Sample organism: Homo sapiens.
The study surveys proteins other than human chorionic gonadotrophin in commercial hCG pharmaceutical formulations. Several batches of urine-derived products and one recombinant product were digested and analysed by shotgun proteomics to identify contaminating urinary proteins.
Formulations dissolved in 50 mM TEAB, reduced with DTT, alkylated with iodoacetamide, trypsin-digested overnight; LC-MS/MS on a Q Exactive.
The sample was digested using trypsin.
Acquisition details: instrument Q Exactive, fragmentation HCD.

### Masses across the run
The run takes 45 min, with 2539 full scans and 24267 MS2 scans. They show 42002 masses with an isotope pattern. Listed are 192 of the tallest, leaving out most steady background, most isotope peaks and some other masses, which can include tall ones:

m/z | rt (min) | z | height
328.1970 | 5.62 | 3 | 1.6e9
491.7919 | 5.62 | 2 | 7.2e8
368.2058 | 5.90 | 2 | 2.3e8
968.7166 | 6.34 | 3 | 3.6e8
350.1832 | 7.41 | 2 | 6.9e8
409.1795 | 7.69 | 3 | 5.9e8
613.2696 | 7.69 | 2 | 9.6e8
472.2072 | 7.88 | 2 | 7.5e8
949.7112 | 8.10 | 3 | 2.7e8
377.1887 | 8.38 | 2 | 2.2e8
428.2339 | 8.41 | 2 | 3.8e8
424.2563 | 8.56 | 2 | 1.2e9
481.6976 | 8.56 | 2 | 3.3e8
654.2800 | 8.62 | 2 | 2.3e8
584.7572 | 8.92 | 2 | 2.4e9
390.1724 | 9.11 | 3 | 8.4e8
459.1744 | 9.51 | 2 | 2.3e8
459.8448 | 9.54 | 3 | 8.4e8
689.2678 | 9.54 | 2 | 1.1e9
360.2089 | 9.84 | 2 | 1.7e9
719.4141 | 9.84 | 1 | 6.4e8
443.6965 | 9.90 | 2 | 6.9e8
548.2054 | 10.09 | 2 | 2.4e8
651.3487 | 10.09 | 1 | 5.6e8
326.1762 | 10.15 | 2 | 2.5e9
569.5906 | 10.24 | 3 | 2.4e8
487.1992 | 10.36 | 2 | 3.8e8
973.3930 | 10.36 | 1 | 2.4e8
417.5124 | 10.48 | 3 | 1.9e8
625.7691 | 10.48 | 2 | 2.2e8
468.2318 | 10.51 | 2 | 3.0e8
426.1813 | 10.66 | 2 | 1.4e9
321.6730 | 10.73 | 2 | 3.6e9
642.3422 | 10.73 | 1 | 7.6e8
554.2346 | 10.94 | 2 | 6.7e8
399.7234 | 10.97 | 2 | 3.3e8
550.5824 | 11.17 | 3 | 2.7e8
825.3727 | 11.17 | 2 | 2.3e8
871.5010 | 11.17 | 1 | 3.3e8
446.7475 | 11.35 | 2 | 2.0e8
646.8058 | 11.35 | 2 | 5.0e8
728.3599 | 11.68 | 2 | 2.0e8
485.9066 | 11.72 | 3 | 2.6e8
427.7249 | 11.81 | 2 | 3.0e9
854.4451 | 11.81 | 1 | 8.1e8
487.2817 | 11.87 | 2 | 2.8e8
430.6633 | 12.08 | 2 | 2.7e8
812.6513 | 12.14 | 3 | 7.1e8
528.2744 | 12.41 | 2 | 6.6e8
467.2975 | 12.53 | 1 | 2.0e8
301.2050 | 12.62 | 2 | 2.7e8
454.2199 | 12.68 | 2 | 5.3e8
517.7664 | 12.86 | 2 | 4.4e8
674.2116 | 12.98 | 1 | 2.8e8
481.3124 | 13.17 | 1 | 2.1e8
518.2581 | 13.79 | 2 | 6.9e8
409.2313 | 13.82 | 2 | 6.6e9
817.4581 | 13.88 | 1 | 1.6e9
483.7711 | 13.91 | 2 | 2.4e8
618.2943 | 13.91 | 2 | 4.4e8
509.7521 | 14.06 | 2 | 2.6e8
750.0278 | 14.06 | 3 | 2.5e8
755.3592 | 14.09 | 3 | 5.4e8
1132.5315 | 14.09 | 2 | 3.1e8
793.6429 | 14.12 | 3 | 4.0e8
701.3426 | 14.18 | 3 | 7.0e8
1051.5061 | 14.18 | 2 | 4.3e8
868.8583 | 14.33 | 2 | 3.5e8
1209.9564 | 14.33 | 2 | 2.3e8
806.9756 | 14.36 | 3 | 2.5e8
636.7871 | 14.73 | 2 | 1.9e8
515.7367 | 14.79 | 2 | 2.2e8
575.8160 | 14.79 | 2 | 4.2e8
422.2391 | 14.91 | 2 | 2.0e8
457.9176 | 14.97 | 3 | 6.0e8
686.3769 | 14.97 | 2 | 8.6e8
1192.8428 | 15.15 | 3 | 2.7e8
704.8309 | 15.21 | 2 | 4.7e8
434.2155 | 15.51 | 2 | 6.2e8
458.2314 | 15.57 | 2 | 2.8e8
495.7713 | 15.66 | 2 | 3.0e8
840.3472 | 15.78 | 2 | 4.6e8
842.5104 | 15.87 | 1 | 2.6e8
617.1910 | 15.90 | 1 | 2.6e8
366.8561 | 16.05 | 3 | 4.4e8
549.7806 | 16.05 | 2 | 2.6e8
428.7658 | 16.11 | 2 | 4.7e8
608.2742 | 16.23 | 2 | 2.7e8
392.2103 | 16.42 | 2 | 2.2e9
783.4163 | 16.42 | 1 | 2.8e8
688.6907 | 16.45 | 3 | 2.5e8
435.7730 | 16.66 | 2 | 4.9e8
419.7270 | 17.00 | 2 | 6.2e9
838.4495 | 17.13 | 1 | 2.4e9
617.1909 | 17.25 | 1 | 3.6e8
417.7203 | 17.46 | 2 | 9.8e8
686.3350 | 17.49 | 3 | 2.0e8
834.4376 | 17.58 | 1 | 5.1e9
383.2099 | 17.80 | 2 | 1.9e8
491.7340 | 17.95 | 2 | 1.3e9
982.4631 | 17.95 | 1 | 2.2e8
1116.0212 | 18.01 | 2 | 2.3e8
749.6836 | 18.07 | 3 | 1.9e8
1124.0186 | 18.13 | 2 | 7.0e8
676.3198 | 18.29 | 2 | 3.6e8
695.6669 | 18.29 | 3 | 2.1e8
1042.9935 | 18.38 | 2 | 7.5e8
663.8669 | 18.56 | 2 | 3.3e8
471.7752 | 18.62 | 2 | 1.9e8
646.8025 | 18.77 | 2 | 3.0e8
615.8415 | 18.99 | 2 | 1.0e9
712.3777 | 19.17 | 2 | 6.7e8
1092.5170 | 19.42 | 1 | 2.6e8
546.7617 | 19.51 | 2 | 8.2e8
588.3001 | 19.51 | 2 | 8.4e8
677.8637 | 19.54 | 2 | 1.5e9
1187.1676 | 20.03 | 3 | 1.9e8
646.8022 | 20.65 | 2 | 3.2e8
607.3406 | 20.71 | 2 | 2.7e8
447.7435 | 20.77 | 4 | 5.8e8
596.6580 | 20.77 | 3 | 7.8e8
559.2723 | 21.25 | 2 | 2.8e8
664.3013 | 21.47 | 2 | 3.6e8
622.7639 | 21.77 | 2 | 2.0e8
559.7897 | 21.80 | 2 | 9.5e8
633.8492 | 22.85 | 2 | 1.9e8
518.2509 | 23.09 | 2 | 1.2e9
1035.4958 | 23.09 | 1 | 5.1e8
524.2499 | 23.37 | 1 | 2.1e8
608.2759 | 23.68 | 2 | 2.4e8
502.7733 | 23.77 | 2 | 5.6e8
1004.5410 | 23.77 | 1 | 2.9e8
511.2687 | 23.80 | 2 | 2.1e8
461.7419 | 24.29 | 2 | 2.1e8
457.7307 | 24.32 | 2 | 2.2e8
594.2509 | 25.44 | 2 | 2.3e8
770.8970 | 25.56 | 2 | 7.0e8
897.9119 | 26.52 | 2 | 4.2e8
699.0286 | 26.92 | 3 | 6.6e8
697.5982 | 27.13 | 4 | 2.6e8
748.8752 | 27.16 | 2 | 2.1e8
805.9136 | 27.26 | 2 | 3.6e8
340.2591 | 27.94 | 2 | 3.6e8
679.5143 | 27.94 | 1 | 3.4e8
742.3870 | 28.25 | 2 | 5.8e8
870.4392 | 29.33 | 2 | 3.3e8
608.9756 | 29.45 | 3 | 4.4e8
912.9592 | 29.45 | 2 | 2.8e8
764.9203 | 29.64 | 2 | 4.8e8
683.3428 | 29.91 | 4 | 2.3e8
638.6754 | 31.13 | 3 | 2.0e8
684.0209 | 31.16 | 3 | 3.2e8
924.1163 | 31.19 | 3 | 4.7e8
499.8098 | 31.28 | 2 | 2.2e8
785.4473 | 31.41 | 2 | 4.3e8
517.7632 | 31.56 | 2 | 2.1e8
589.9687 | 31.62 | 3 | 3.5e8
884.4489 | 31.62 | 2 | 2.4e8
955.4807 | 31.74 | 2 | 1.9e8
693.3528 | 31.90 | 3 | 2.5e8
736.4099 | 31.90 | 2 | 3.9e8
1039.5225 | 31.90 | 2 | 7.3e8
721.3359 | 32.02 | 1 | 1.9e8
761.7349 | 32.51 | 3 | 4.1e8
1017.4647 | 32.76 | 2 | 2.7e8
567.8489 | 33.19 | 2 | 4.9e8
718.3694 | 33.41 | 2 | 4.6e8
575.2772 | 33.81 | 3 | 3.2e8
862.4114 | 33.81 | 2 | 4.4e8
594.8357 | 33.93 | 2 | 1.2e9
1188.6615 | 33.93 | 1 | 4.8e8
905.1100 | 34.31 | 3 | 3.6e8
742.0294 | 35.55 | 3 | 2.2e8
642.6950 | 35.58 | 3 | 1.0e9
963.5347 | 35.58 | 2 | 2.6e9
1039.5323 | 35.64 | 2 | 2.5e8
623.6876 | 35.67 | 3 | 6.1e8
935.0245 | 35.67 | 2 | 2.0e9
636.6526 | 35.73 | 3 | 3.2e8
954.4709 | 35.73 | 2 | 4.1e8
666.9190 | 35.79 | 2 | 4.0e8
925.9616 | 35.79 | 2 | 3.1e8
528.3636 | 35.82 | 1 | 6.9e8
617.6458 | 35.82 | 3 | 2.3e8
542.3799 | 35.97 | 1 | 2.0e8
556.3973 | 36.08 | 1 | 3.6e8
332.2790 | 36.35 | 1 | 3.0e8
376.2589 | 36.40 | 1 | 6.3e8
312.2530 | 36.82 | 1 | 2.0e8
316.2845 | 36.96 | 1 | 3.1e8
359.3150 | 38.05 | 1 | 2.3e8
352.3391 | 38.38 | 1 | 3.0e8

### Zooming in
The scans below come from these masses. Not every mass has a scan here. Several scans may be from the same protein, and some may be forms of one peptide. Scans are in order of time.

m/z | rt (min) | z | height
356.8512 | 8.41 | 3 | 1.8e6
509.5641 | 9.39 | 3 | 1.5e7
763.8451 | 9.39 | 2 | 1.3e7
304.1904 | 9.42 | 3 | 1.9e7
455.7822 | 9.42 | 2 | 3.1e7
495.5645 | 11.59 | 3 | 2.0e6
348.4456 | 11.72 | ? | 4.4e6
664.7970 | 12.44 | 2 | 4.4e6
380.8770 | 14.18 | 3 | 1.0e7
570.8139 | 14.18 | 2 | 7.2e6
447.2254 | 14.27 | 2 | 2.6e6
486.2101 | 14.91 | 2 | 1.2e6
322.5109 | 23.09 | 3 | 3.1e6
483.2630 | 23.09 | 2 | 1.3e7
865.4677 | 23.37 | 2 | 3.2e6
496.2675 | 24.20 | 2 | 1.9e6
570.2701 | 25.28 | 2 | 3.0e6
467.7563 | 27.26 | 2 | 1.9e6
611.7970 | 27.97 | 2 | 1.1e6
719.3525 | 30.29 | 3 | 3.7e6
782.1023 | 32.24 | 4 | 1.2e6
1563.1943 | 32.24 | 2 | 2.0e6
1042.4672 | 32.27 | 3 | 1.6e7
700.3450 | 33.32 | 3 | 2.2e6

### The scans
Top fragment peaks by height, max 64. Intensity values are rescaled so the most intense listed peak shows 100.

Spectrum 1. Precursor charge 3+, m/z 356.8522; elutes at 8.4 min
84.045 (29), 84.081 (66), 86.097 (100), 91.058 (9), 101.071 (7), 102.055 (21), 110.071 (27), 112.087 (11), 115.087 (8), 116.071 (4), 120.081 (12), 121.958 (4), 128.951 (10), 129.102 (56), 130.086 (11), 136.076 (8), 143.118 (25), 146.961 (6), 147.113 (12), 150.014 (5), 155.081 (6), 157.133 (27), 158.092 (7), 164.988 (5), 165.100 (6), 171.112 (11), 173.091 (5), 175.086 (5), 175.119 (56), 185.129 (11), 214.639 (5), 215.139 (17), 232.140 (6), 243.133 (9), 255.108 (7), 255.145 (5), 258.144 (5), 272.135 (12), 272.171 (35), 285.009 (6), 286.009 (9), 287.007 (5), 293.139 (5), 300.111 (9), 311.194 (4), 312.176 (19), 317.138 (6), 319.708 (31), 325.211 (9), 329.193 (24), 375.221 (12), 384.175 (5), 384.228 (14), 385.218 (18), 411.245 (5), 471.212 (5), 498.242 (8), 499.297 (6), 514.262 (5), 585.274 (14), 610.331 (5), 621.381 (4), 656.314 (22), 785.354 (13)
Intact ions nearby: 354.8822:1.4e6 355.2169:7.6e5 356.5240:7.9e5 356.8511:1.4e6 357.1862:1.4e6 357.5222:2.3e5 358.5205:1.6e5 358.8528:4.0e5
Interpreted peaks: 175.119: y1 | 312.176: y2 | 498.242: y4 | 585.274: y5 | 293.139: y5 2+ | 656.314: y6 | 785.354: y7 | 171.112: b2 | 158.092: y1-NH3 | 384.175: y7-H2O 2+ | 143.118: a2 | 84.045: immonium E-H2O | 86.097: immonium L/I | 102.055: immonium E | 110.071: immonium H | 112.087: immonium R-NH3
Peptide candidates:
* VALEASGEHR: confident
From: Endosialin (CD248, Q9HCU0)

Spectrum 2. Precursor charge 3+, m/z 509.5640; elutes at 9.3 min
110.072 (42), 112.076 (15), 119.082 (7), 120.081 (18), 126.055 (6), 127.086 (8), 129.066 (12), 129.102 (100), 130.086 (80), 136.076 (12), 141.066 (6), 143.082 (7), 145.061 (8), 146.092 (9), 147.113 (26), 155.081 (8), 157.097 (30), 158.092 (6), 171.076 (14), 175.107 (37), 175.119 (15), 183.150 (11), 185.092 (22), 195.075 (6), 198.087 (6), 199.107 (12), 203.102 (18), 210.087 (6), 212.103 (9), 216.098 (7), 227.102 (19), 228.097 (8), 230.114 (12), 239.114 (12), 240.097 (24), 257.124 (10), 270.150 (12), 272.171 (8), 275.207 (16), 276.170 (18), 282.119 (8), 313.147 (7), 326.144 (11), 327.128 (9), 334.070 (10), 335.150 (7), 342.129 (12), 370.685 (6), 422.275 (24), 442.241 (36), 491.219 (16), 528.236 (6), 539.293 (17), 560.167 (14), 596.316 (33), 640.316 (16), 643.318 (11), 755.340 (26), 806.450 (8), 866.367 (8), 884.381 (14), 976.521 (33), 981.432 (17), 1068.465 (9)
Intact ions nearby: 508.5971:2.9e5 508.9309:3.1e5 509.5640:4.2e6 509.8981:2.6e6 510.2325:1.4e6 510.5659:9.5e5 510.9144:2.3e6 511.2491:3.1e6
Interpreted peaks: 147.113: y1 | 275.207: y2 | 422.275: y3 | 640.316: y5 | 755.340: y6 | 884.381: y7 | 981.432: y8 | 491.219: y8 2+ | 1068.465: y9 | 203.102: b2 | 129.102: y1-H2O | 130.086: y1-NH3 | 866.367: y7-H2O | 185.092: b2-H2O | 313.147: b3-H2O | 528.236: b5-H2O | 175.107: a2 | 334.070: int(DCD) | 342.129: int(PED) | 560.167: int(PEDCD) | 120.081: immonium F
Peptide candidates:
* TTQQSPEDCDFKK: confident
From: Cathelicidin antimicrobial peptide (CAMP, P49913)

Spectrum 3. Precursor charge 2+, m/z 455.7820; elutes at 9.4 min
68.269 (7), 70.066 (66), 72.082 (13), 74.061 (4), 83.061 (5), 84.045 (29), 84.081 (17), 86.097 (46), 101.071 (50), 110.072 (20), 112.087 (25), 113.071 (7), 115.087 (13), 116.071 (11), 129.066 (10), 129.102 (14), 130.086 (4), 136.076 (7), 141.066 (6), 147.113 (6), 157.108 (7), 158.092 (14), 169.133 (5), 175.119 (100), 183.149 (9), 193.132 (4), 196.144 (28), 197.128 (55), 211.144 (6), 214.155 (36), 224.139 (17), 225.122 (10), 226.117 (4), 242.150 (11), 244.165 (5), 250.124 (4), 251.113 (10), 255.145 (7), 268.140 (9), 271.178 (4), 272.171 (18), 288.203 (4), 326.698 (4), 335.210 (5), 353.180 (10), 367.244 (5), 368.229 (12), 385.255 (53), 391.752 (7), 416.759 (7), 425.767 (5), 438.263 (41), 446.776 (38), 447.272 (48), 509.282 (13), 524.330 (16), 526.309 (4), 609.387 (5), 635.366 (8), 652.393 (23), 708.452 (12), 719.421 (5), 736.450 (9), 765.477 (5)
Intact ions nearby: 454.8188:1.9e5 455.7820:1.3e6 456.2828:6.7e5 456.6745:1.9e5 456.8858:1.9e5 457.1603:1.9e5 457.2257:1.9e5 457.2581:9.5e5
Interpreted peaks: 175.119: y1 | 288.203: y2 | 385.255: y3 | 335.210: y5 2+ | 391.752: y6 2+ | 242.150: b2 | 526.309: b4 | 736.450: b6 | 157.108: y1-H2O | 158.092: y1-NH3 | 367.244: y3-H2O | 368.229: y3-NH3 | 524.330: y4-NH3 | 652.393: y5-NH3 | 326.698: y5-NH3 2+ | 765.477: y6-NH3 | 224.139: b2-H2O | 225.122: b2-NH3 | 353.180: b3-NH3 | 509.282: b4-NH3 | 255.145: b4-NH3 2+ | 719.421: b6-NH3 | 101.071: a1 | 214.155: a2 | 708.452: a6 | 446.776: precursor-H2O 2+ | 447.272: precursor-NH3 2+ | 183.149: int(PL-CO) | 211.144: int(PL) | 70.066: immonium P | 84.045: immonium Q-NH3 | 86.097: immonium L/I | 112.087: immonium R-NH3
Peptide candidates:
* QLQRPLR: confident
From: Endosialin (CD248, Q9HCU0)

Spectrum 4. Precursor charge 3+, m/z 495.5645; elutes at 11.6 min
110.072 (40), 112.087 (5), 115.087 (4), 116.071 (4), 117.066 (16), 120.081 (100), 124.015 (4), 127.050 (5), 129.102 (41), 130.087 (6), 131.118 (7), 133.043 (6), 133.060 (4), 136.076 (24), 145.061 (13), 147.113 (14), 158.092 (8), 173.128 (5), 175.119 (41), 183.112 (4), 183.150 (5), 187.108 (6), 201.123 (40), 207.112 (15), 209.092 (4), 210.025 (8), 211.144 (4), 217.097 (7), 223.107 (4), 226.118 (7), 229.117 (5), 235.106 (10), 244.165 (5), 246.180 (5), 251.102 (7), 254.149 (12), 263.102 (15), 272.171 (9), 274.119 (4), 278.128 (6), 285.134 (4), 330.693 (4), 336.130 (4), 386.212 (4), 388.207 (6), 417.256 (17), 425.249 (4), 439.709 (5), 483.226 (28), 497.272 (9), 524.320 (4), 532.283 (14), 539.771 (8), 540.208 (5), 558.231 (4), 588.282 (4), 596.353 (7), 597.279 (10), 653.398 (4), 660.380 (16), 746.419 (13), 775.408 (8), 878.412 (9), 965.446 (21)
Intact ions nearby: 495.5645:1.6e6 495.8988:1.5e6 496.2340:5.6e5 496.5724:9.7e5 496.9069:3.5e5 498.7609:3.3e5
Interpreted peaks: 175.119: y1 | 417.256: y3 | 532.283: y4 | 660.380: y5 | 330.693: y5 2+ | 775.408: y6 | 388.207: y6 2+ | 878.412: y7 | 439.709: y7 2+ | 965.446: y8 | 483.226: y8 2+ | 539.771: y9 2+ | 597.279: y10 2+ | 145.061: b2 | 158.092: y1-NH3 | 588.282: y10-H2O 2+ | 127.050: b2-H2O | 274.119: b3-H2O | 117.066: a2 | 173.128: int(IS-CO) | 183.112: int(IS-H2O) | 201.123: int(IS) | 207.112: int(SF-CO) | 217.097: int(SF-H2O) | 229.117: int(DI) | 235.106: int(SF) | 263.102: int(FD) | 112.087: immonium R-NH3 | 120.081: immonium F
Peptide candidates:
* GSFDISCDKDNKR: confident
From: Cathelicidin antimicrobial peptide (CAMP, P49913)

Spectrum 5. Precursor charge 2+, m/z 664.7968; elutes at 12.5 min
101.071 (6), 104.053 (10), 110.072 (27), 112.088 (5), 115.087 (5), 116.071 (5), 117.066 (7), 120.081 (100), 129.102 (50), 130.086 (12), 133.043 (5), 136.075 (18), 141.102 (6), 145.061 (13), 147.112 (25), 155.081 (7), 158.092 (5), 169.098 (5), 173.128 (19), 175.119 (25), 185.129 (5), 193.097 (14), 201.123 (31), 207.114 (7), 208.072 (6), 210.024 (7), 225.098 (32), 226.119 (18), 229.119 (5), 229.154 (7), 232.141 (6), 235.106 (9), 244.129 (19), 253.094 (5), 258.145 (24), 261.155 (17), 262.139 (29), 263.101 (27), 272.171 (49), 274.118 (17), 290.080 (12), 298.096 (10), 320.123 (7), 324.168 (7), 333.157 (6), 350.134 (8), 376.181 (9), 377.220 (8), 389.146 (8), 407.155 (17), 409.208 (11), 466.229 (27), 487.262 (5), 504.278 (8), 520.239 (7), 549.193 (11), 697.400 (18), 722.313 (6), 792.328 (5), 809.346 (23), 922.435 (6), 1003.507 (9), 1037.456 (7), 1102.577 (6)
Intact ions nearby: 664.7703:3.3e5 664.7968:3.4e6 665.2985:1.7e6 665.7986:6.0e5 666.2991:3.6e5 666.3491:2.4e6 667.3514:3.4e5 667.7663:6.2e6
Relative to scan 4, the neutral mass is about 156.09 Da lighter. The peaks in common include that scan's b2. Shifted by that mass: that scan's y3 to 261.155 (y2 here), y4 to 376.181 (y3 here), y5 to 504.278 (y4 here), y7 to 722.313 (y6 here), y8 to 809.346 (y7 here).
Interpreted peaks: 147.112: y1 | 261.155: y2 | 376.181: y3 | 504.278: y4 | 722.313: y6 | 809.346: y7 | 922.435: y8 | 1037.456: y9 | 145.061: b2 | 407.155: b4 | 520.239: b5 | 129.102: y1-H2O | 130.086: y1-NH3 | 244.129: y2-NH3 | 274.118: b3-H2O | 389.146: b4-H2O | 117.066: a2 | 350.134: int(SFD) | 120.081: immonium F
Peptide candidates:
* GSFDISCDKDNK: confident
From: Cathelicidin antimicrobial peptide (CAMP, P49913)

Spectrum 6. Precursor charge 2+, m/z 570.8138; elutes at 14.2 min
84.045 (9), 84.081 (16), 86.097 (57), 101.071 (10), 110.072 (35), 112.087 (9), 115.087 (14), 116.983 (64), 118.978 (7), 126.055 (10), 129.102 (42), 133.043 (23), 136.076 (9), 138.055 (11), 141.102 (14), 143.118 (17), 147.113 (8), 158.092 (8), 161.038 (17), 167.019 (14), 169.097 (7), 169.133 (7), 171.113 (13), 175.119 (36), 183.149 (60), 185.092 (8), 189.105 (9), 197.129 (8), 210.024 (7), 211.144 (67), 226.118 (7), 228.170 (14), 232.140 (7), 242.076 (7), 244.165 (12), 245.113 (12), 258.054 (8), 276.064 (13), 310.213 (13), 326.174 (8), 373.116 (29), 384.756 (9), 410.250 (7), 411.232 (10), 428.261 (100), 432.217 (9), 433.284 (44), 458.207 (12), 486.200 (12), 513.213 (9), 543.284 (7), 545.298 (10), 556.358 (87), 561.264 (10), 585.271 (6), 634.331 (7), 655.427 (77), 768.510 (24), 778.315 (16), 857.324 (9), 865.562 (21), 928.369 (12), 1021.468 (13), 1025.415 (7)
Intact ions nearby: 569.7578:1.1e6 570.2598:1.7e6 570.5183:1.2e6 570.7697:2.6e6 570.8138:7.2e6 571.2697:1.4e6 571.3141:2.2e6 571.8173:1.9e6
Interpreted peaks: 175.119: y1 | 232.140: y2 | 428.261: y4 | 556.358: y5 | 655.427: y6 | 768.510: y7 | 384.756: y7 2+ | 865.562: y8 | 433.284: y8 2+ | 276.064: b2 | 373.116: b3 | 486.200: b4 | 585.271: b5 | 158.092: y1-NH3 | 410.250: y4-H2O | 411.232: y4-NH3 | 258.054: b2-H2O | 133.043: a1 | 458.207: a4 | 169.133: int(PV-CO) | 183.149: int(PL-CO) | 197.129: int(PV) | 211.144: int(PL) | 228.170: int(VK) | 310.213: int(PLV) | 84.081: immonium K-NH3 | 86.097: immonium L/I | 112.087: immonium R-NH3
Peptide candidates:
* C(cam)DPLVKPVGR: confident
From: ADAMTS-like protein 2 (ADAMTSL2, Q86TH1)

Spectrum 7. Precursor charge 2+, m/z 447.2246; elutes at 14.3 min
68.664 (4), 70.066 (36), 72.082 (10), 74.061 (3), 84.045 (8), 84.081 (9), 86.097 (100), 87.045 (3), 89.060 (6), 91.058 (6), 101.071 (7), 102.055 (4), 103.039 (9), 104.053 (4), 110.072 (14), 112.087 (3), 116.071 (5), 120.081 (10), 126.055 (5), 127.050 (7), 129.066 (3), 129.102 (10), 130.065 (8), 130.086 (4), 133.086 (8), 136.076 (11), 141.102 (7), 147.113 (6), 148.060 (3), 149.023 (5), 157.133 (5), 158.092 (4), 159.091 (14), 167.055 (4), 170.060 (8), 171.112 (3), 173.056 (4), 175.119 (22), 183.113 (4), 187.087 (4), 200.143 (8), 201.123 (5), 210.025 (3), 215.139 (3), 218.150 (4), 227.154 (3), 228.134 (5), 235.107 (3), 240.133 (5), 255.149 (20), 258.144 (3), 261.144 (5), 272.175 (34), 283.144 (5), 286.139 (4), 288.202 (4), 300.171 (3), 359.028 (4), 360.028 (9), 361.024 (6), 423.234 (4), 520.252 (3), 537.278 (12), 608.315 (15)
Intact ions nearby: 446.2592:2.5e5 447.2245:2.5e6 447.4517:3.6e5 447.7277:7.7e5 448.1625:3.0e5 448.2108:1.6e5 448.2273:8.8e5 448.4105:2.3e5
Interpreted peaks: 175.119: y1 | 423.234: y3 | 537.278: y4 | 608.315: y5 | 173.056: b2 | 286.139: b3 | 158.092: y1-NH3 | 520.252: y4-NH3 | 258.144: a3 | 74.061: immonium T | 86.097: immonium L/I | 112.087: immonium R-NH3 | 120.081: immonium F
Peptide candidates:
* GDLANTFR: likely
From: All-trans retinoic acid-induced differentiation factor (ATRAID, Q6UW56), if the peptide is right

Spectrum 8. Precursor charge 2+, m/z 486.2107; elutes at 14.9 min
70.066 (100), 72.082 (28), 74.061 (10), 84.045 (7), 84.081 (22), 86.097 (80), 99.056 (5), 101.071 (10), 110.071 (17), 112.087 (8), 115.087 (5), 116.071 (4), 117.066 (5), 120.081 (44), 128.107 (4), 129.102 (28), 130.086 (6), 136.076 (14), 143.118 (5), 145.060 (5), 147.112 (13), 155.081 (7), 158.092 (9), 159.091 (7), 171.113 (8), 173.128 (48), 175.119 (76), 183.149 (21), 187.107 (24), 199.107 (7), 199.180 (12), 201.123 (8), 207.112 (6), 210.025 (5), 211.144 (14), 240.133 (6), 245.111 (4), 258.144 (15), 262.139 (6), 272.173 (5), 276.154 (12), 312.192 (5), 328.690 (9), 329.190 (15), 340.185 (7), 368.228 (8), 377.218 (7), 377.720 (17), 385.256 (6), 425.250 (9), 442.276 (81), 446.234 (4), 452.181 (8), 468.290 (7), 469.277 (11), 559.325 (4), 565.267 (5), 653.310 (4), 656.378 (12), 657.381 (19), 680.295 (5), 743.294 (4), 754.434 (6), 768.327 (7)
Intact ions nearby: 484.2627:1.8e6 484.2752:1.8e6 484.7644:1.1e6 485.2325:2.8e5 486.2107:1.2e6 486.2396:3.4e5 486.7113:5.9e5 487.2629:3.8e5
Compared with scan 5, this peptide measures about 357.17 Da lighter. The peaks in common include scan 5's b2 and y1. Moved by the same mass: that scan's y7 to 452.181 (y4 here), y8 to 565.267 (y5 here), y9 to 680.295 (y6 here).
Interpreted peaks: 147.112: y1 | 262.139: y2 | 452.181: y4 | 565.267: y5 | 680.295: y6 | 145.060: b2 | 129.102: y1-H2O | 130.086: y1-NH3 | 245.111: y2-NH3 | 117.066: a2 | 84.081: immonium K-NH3 | 86.097: immonium L/I | 120.081: immonium F
Peptide candidates:
* GSFDISCDK: probable
From: Cathelicidin antimicrobial peptide (CAMP, P49913)

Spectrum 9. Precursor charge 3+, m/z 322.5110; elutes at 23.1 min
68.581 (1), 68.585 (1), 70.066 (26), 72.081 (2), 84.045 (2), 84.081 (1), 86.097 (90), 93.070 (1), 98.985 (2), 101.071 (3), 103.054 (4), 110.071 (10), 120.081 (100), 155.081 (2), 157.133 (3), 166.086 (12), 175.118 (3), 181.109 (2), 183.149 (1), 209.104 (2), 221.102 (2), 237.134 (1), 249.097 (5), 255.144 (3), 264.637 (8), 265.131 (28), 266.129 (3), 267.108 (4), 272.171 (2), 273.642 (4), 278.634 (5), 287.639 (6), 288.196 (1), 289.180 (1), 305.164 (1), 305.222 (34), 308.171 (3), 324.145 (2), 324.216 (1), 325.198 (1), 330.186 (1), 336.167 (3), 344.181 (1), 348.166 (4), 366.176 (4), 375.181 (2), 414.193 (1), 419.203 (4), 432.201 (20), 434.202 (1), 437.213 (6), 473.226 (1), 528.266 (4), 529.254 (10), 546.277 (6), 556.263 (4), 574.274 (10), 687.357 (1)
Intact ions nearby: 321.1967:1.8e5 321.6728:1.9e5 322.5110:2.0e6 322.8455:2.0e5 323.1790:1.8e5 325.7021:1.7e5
Interpreted peaks: 166.086: y1 | 267.108: b2 | 366.176: b3 | 437.213: b4 | 574.274: b5 | 287.639: b5 2+ | 687.357: b6 | 344.181: b6 2+ | 249.097: b2-H2O | 348.166: b3-H2O | 419.203: b4-H2O | 556.263: b5-H2O | 278.634: b5-H2O 2+ | 546.277: a5 | 181.109: int(AH-CO) | 209.104: int(AH) | 237.134: int(HV) | 308.171: int(HVA) | 72.081: immonium V | 84.045: immonium E-H2O | 86.097: immonium L/I | 110.071: immonium H | 120.081: immonium F
Peptide candidates:
* EHVAHLLF: confident
From: Alpha-1-acid glycoprotein 2 (ORM2, P19652)

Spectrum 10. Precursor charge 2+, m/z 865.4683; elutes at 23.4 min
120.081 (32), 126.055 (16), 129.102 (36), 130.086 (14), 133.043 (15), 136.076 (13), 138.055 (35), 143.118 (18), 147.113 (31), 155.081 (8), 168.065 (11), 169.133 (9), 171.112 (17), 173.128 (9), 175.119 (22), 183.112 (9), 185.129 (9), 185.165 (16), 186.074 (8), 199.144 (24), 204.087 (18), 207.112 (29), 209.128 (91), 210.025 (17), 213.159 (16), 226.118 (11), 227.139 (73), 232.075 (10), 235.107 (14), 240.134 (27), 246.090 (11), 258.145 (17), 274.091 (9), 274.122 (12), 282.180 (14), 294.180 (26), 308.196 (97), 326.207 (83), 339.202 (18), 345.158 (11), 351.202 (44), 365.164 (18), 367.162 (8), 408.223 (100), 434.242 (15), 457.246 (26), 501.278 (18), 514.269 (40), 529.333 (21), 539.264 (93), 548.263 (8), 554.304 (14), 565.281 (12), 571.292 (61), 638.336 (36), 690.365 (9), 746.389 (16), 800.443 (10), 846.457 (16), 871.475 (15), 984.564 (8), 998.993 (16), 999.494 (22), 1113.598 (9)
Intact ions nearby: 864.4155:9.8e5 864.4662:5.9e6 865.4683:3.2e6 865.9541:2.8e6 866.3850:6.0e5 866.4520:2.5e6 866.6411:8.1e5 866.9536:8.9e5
Interpreted peaks: 175.119: y1 | 501.278: y4 | 800.443: y7 | 871.475: y8 | 984.564: y9 | 1113.598: y10 | 213.159: b2 | 185.165: a2 | 133.043: immonium C(cam)
Peptide candidates:
* LVLC(cam)MELANGKPQTR: probable
From: ADAMTS-like protein 2 (ADAMTSL2, Q86TH1)

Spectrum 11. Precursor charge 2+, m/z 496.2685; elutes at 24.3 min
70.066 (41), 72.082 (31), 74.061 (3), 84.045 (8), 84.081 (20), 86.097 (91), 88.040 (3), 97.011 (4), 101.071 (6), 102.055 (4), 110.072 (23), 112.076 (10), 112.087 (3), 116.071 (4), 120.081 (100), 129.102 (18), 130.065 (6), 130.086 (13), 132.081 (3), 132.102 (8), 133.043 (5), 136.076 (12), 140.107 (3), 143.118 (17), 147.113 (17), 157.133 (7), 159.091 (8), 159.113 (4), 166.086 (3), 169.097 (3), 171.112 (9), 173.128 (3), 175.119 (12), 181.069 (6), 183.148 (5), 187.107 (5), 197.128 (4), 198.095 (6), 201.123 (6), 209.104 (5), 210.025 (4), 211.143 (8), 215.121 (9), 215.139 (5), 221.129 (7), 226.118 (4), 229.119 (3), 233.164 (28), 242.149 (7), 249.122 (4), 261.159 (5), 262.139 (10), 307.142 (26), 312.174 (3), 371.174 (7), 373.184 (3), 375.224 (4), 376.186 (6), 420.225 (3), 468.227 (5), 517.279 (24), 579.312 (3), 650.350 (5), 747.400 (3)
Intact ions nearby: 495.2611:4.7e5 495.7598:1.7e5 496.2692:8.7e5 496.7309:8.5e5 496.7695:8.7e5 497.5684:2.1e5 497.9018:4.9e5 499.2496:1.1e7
Interpreted peaks: 147.113: y1 | 307.142: y2 | 420.225: y3 | 517.279: y4 | 261.159: b2 | 376.186: b3 | 129.102: y1-H2O | 130.086: y1-NH3 | 233.164: a2 | 183.148: int(PL-CO) | 197.128: int(VP) | 201.123: int(LD-CO) | 211.143: int(PL) | 229.119: int(LD) | 371.174: int(PLC(cam)) | 70.066: immonium P | 72.082: immonium V | 84.081: immonium K-NH3 | 86.097: immonium L/I | 88.040: immonium D | 120.081: immonium F | 133.043: immonium C(cam)
Peptide candidates:
* FLDVPLC(cam)K: confident
From: Folate receptor beta (FOLR2, P14207)

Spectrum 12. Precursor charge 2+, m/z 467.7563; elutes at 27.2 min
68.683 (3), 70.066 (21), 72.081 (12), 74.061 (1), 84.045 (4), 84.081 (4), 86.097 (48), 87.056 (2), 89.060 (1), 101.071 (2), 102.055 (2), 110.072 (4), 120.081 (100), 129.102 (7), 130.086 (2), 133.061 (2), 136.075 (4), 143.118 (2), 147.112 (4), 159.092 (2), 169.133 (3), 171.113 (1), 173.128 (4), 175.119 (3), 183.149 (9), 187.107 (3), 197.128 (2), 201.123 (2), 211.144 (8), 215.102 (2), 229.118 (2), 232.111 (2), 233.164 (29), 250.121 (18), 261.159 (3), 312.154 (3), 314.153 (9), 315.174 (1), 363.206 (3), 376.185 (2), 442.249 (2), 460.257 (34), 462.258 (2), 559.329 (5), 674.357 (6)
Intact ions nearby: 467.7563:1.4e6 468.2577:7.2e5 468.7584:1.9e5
Compared with scan 11, this peptide measures about 57.02 Da lighter. Shared peaks include that scan's b2, b3 and y1. Moved by the same mass: scan 11's y2 to 250.121, y3 to 363.206, y4 to 460.257.
Interpreted peaks: 147.112: y1 | 250.121: y2 | 363.206: y3 | 460.257: y4 | 559.329: y5 | 674.357: y6 | 261.159: b2 | 376.185: b3 | 129.102: y1-H2O | 130.086: y1-NH3 | 232.111: y2-H2O | 442.249: y4-H2O | 233.164: a2 | 169.133: int(VP-CO) | 183.149: int(PL-CO) | 187.107: int(DV-CO) | 197.128: int(VP) | 201.123: int(LD-CO) | 211.144: int(PL) | 215.102: int(DV) | 229.118: int(LD) | 312.154: int(DVP) | 314.153: int(PLC) | 70.066: immonium P | 72.081: immonium V | 84.081: immonium K-NH3 | 86.097: immonium L/I | 120.081: immonium F
Peptide candidates:
* FLDVPLCK: confident
From: Folate receptor beta (FOLR2, P14207)

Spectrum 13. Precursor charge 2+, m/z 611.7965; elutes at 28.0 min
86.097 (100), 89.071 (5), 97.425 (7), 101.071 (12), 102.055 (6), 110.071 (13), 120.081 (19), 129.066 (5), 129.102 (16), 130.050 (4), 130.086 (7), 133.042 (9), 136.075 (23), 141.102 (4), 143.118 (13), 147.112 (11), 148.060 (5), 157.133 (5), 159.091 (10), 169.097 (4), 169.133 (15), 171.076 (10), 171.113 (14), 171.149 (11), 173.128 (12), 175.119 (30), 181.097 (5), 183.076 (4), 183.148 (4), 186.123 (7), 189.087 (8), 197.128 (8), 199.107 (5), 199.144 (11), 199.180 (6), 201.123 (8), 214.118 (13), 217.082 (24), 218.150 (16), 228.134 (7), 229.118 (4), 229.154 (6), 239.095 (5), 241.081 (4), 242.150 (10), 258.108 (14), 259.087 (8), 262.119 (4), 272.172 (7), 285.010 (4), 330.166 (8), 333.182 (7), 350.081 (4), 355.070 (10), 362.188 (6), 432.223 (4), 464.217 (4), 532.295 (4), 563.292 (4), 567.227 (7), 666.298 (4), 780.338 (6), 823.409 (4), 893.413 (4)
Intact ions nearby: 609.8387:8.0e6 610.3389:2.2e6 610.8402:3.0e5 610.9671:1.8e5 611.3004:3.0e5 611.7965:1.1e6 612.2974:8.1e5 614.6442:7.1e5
Interpreted peaks: 147.112: y1 | 218.150: y2 | 464.217: y4 | 567.227: y5 | 666.298: y6 | 780.338: y7 | 893.413: y8 | 217.082: b2 | 330.166: b3 | 129.102: y1-H2O | 130.086: y1-NH3 | 201.123: y2-NH3 | 189.087: a2 | 350.081: int(CMD) | 86.097: immonium L/I
Peptide candidates:
* TDLLNVCMDAK: confident
From: Folate receptor beta (FOLR2, P14207)

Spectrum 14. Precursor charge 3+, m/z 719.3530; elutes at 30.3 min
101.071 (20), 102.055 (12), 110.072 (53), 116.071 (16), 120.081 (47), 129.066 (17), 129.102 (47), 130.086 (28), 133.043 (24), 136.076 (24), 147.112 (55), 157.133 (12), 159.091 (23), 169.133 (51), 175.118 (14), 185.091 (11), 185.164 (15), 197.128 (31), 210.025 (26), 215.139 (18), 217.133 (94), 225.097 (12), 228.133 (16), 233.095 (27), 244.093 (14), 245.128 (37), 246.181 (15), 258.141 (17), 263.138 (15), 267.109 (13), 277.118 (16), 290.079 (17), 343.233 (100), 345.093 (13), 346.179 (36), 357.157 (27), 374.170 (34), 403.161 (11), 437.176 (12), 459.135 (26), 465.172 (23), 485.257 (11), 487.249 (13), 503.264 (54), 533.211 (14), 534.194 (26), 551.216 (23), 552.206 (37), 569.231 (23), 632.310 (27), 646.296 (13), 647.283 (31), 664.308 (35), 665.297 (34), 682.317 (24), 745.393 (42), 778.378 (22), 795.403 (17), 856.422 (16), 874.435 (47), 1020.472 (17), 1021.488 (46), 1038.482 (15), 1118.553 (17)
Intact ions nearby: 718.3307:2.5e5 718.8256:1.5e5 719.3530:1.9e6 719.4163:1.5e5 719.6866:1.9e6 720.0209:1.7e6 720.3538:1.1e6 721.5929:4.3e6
Interpreted peaks: 147.112: y1 | 246.181: y2 | 343.233: y3 | 503.264: y4 | 632.310: y5 | 745.393: y6 | 874.435: y7 | 1118.553: y9 | 569.231: b5 | 682.317: b6 | 795.403: b7 | 1038.482: b10 | 129.102: y1-H2O | 130.086: y1-NH3 | 856.422: y7-H2O | 465.172: b4-NH3 | 551.216: b5-H2O | 552.206: b5-NH3 | 664.308: b6-H2O | 778.378: b7-NH3 | 1020.472: b10-H2O | 101.071: a1 | 129.066: int(AG) | 169.133: int(PV-CO) | 197.128: int(PV) | 217.133: int(PF-CO) | 225.097: int(HS) | 244.093: int(AGD) | 245.128: int(PF) | 267.109: int(EH) | 277.118: int(FE) | 290.079: int(EC(cam)) | 357.157: int(C(cam)PV) | 374.170: int(PFE) | 403.161: int(LEC(cam)) | 102.055: immonium E | 110.072: immonium H | 120.081: immonium F | 133.043: immonium C(cam)
Peptide candidates:
* QSEHSILAGDPFELEC(cam)PVK: confident
From: B- and T-lymphocyte attenuator (BTLA, Q7Z6A9)

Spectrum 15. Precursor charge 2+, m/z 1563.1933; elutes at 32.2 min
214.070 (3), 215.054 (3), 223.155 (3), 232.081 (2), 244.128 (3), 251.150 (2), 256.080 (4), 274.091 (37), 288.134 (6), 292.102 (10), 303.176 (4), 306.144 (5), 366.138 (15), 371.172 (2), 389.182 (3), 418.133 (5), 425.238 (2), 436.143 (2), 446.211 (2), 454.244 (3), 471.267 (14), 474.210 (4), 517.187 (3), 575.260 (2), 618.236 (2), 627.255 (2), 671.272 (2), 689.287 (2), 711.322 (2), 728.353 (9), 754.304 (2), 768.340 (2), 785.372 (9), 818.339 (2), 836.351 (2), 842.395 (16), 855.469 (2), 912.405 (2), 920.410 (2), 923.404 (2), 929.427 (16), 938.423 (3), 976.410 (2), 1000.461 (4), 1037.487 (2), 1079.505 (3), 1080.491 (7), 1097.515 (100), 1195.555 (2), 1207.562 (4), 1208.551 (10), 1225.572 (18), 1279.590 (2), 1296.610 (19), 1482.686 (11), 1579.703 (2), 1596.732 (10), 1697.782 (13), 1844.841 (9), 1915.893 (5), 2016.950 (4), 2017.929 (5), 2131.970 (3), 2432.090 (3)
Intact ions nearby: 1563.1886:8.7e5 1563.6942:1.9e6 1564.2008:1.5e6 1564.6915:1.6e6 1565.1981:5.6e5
Interpreted peaks: 303.176: y2 | 471.267: y4 | 728.353: y6 | 785.372: y7 | 842.395: y8 | 929.427: y9 | 1000.461: y10 | 1097.515: y11 | 1225.572: y12 | 1296.610: y13 | 1482.686: y14 | 1596.732: y15 | 1697.782: y16 | 1844.841: y17 | 1915.893: y18 | 2016.950: y19 | 2131.970: y20 | 2432.090: y23 | 306.144: b3 | 454.244: y4-NH3 | 711.322: y6-NH3 | 768.340: y7-NH3 | 912.405: y9-NH3 | 1079.505: y11-H2O | 1080.491: y11-NH3 | 1207.562: y12-H2O | 1208.551: y12-NH3 | 1279.590: y13-NH3 | 1579.703: y15-NH3 | 288.134: b3-H2O | 474.210: b4-H2O | 575.260: b5-H2O | 976.410: b9-H2O | 371.172: int(TWT-H2O) | 389.182: int(TWT)
Peptide candidates:
* GFTWTTGDQDTAFTNWAQPASGGPC(cam)PAQR: confident
From: Endosialin (CD248, Q9HCU0)

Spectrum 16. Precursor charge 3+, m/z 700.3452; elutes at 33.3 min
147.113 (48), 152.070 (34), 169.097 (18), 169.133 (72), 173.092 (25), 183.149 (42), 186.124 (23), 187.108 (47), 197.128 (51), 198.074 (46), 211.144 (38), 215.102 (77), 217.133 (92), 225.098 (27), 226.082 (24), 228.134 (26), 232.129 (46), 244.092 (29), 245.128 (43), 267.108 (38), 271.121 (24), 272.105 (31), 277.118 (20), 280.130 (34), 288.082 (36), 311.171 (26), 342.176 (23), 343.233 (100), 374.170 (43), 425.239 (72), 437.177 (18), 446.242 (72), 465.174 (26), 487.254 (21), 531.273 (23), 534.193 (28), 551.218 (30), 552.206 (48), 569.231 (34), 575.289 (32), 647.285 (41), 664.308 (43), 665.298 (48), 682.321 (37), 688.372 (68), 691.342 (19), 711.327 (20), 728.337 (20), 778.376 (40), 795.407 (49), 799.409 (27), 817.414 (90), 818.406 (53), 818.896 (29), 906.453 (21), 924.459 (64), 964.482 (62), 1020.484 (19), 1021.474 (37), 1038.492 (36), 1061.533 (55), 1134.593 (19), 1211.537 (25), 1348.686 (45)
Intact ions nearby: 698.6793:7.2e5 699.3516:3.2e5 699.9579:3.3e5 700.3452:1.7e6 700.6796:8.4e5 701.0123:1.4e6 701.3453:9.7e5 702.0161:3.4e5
Compared with scan 14, this peptide measures about 57.02 Da lighter. Shared peaks include scan 14's b5, b6, b7, b10, y1 and y3. Moved by the same mass: that scan's y4 to 446.242, y5 to 575.289, y6 to 688.372, y7 to 817.414, y9 to 1061.533.
Interpreted peaks: 147.113: y1 | 343.233: y3 | 446.242: y4 | 575.289: y5 | 688.372: y6 | 817.414: y7 | 964.482: y8 | 1061.533: y9 | 531.273: y9 2+ | 569.231: b5 | 682.321: b6 | 795.407: b7 | 1038.492: b10 | 799.409: y7-H2O | 465.174: b4-NH3 | 551.218: b5-H2O | 552.206: b5-NH3 | 664.308: b6-H2O | 665.298: b6-NH3 | 778.376: b7-NH3 | 1020.484: b10-H2O | 1021.474: b10-NH3 | 169.133: int(PV-CO) | 197.128: int(PV) | 217.133: int(PF-CO) | 225.098: int(HS) | 244.092: int(AGD) | 245.128: int(PF) | 267.108: int(EH) | 277.118: int(FE) | 374.170: int(PFE) | 487.254: int(PFEL)
Peptide candidates:
* QSEHSILAGDPFELECPVK: confident
From: B- and T-lymphocyte attenuator (BTLA, Q7Z6A9)

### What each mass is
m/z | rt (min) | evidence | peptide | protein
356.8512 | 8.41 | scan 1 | VALEASGEHR | CD248
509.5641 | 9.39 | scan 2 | TTQQSPEDCDFKK | CAMP
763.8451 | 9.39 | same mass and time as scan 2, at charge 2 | TTQQSPEDCDFKK | CAMP
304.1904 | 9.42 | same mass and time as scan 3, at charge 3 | QLQRPLR | CD248
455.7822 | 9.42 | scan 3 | QLQRPLR | CD248
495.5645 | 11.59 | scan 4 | GSFDISCDKDNKR | CAMP
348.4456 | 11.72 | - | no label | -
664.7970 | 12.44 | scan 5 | GSFDISCDKDNK | CAMP
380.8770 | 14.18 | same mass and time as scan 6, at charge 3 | C(cam)DPLVKPVGR | ADAMTSL2
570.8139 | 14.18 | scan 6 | C(cam)DPLVKPVGR | ADAMTSL2
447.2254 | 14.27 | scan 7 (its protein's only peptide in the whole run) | GDLANTFR (uncertain) | ATRAID, if the peptide is right (rests on one peptide)
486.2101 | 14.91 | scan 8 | GSFDISCDK | CAMP
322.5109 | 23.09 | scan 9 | EHVAHLLF | ORM2
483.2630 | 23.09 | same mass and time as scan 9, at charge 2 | EHVAHLLF | ORM2
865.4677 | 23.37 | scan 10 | LVLC(cam)MELANGKPQTR | ADAMTSL2
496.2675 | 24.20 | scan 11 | FLDVPLC(cam)K | FOLR2
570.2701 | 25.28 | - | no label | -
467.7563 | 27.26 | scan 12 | FLDVPLCK | FOLR2
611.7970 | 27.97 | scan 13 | TDLLNVCMDAK | FOLR2
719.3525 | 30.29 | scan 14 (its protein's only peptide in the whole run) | QSEHSILAGDPFELEC(cam)PVK | BTLA (rests on one peptide)
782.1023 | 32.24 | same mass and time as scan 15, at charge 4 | GFTWTTGDQDTAFTNWAQPASGGPC(cam)PAQR | CD248
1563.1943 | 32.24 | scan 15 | GFTWTTGDQDTAFTNWAQPASGGPC(cam)PAQR | CD248
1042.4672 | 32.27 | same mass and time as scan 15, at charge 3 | GFTWTTGDQDTAFTNWAQPASGGPC(cam)PAQR | CD248
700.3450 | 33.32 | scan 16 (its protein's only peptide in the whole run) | QSEHSILAGDPFELECPVK | BTLA (rests on one peptide)

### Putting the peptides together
- Scans 1, 3 and 15: 3 peptides of Endosialin (CD248, Q9HCU0). These scans cover residues 95-130 and 132-141 of its 757 residues.
- Scans 2, 4, 5 and 8: 4 peptides of Cathelicidin antimicrobial peptide (CAMP, P49913). These scans cover residues 89-101 and 119-131 of its 170 residues.
- Scans 6 and 10: 2 peptides of ADAMTS-like protein 2 (ADAMTSL2, Q86TH1). These scans cover residues 818-832 and 890-899 of its 951 residues.
- Scans 11, 12 and 13: 2 peptides of Folate receptor beta (FOLR2, P14207). These scans cover residues 25-35 and 123-130 of its 255 residues.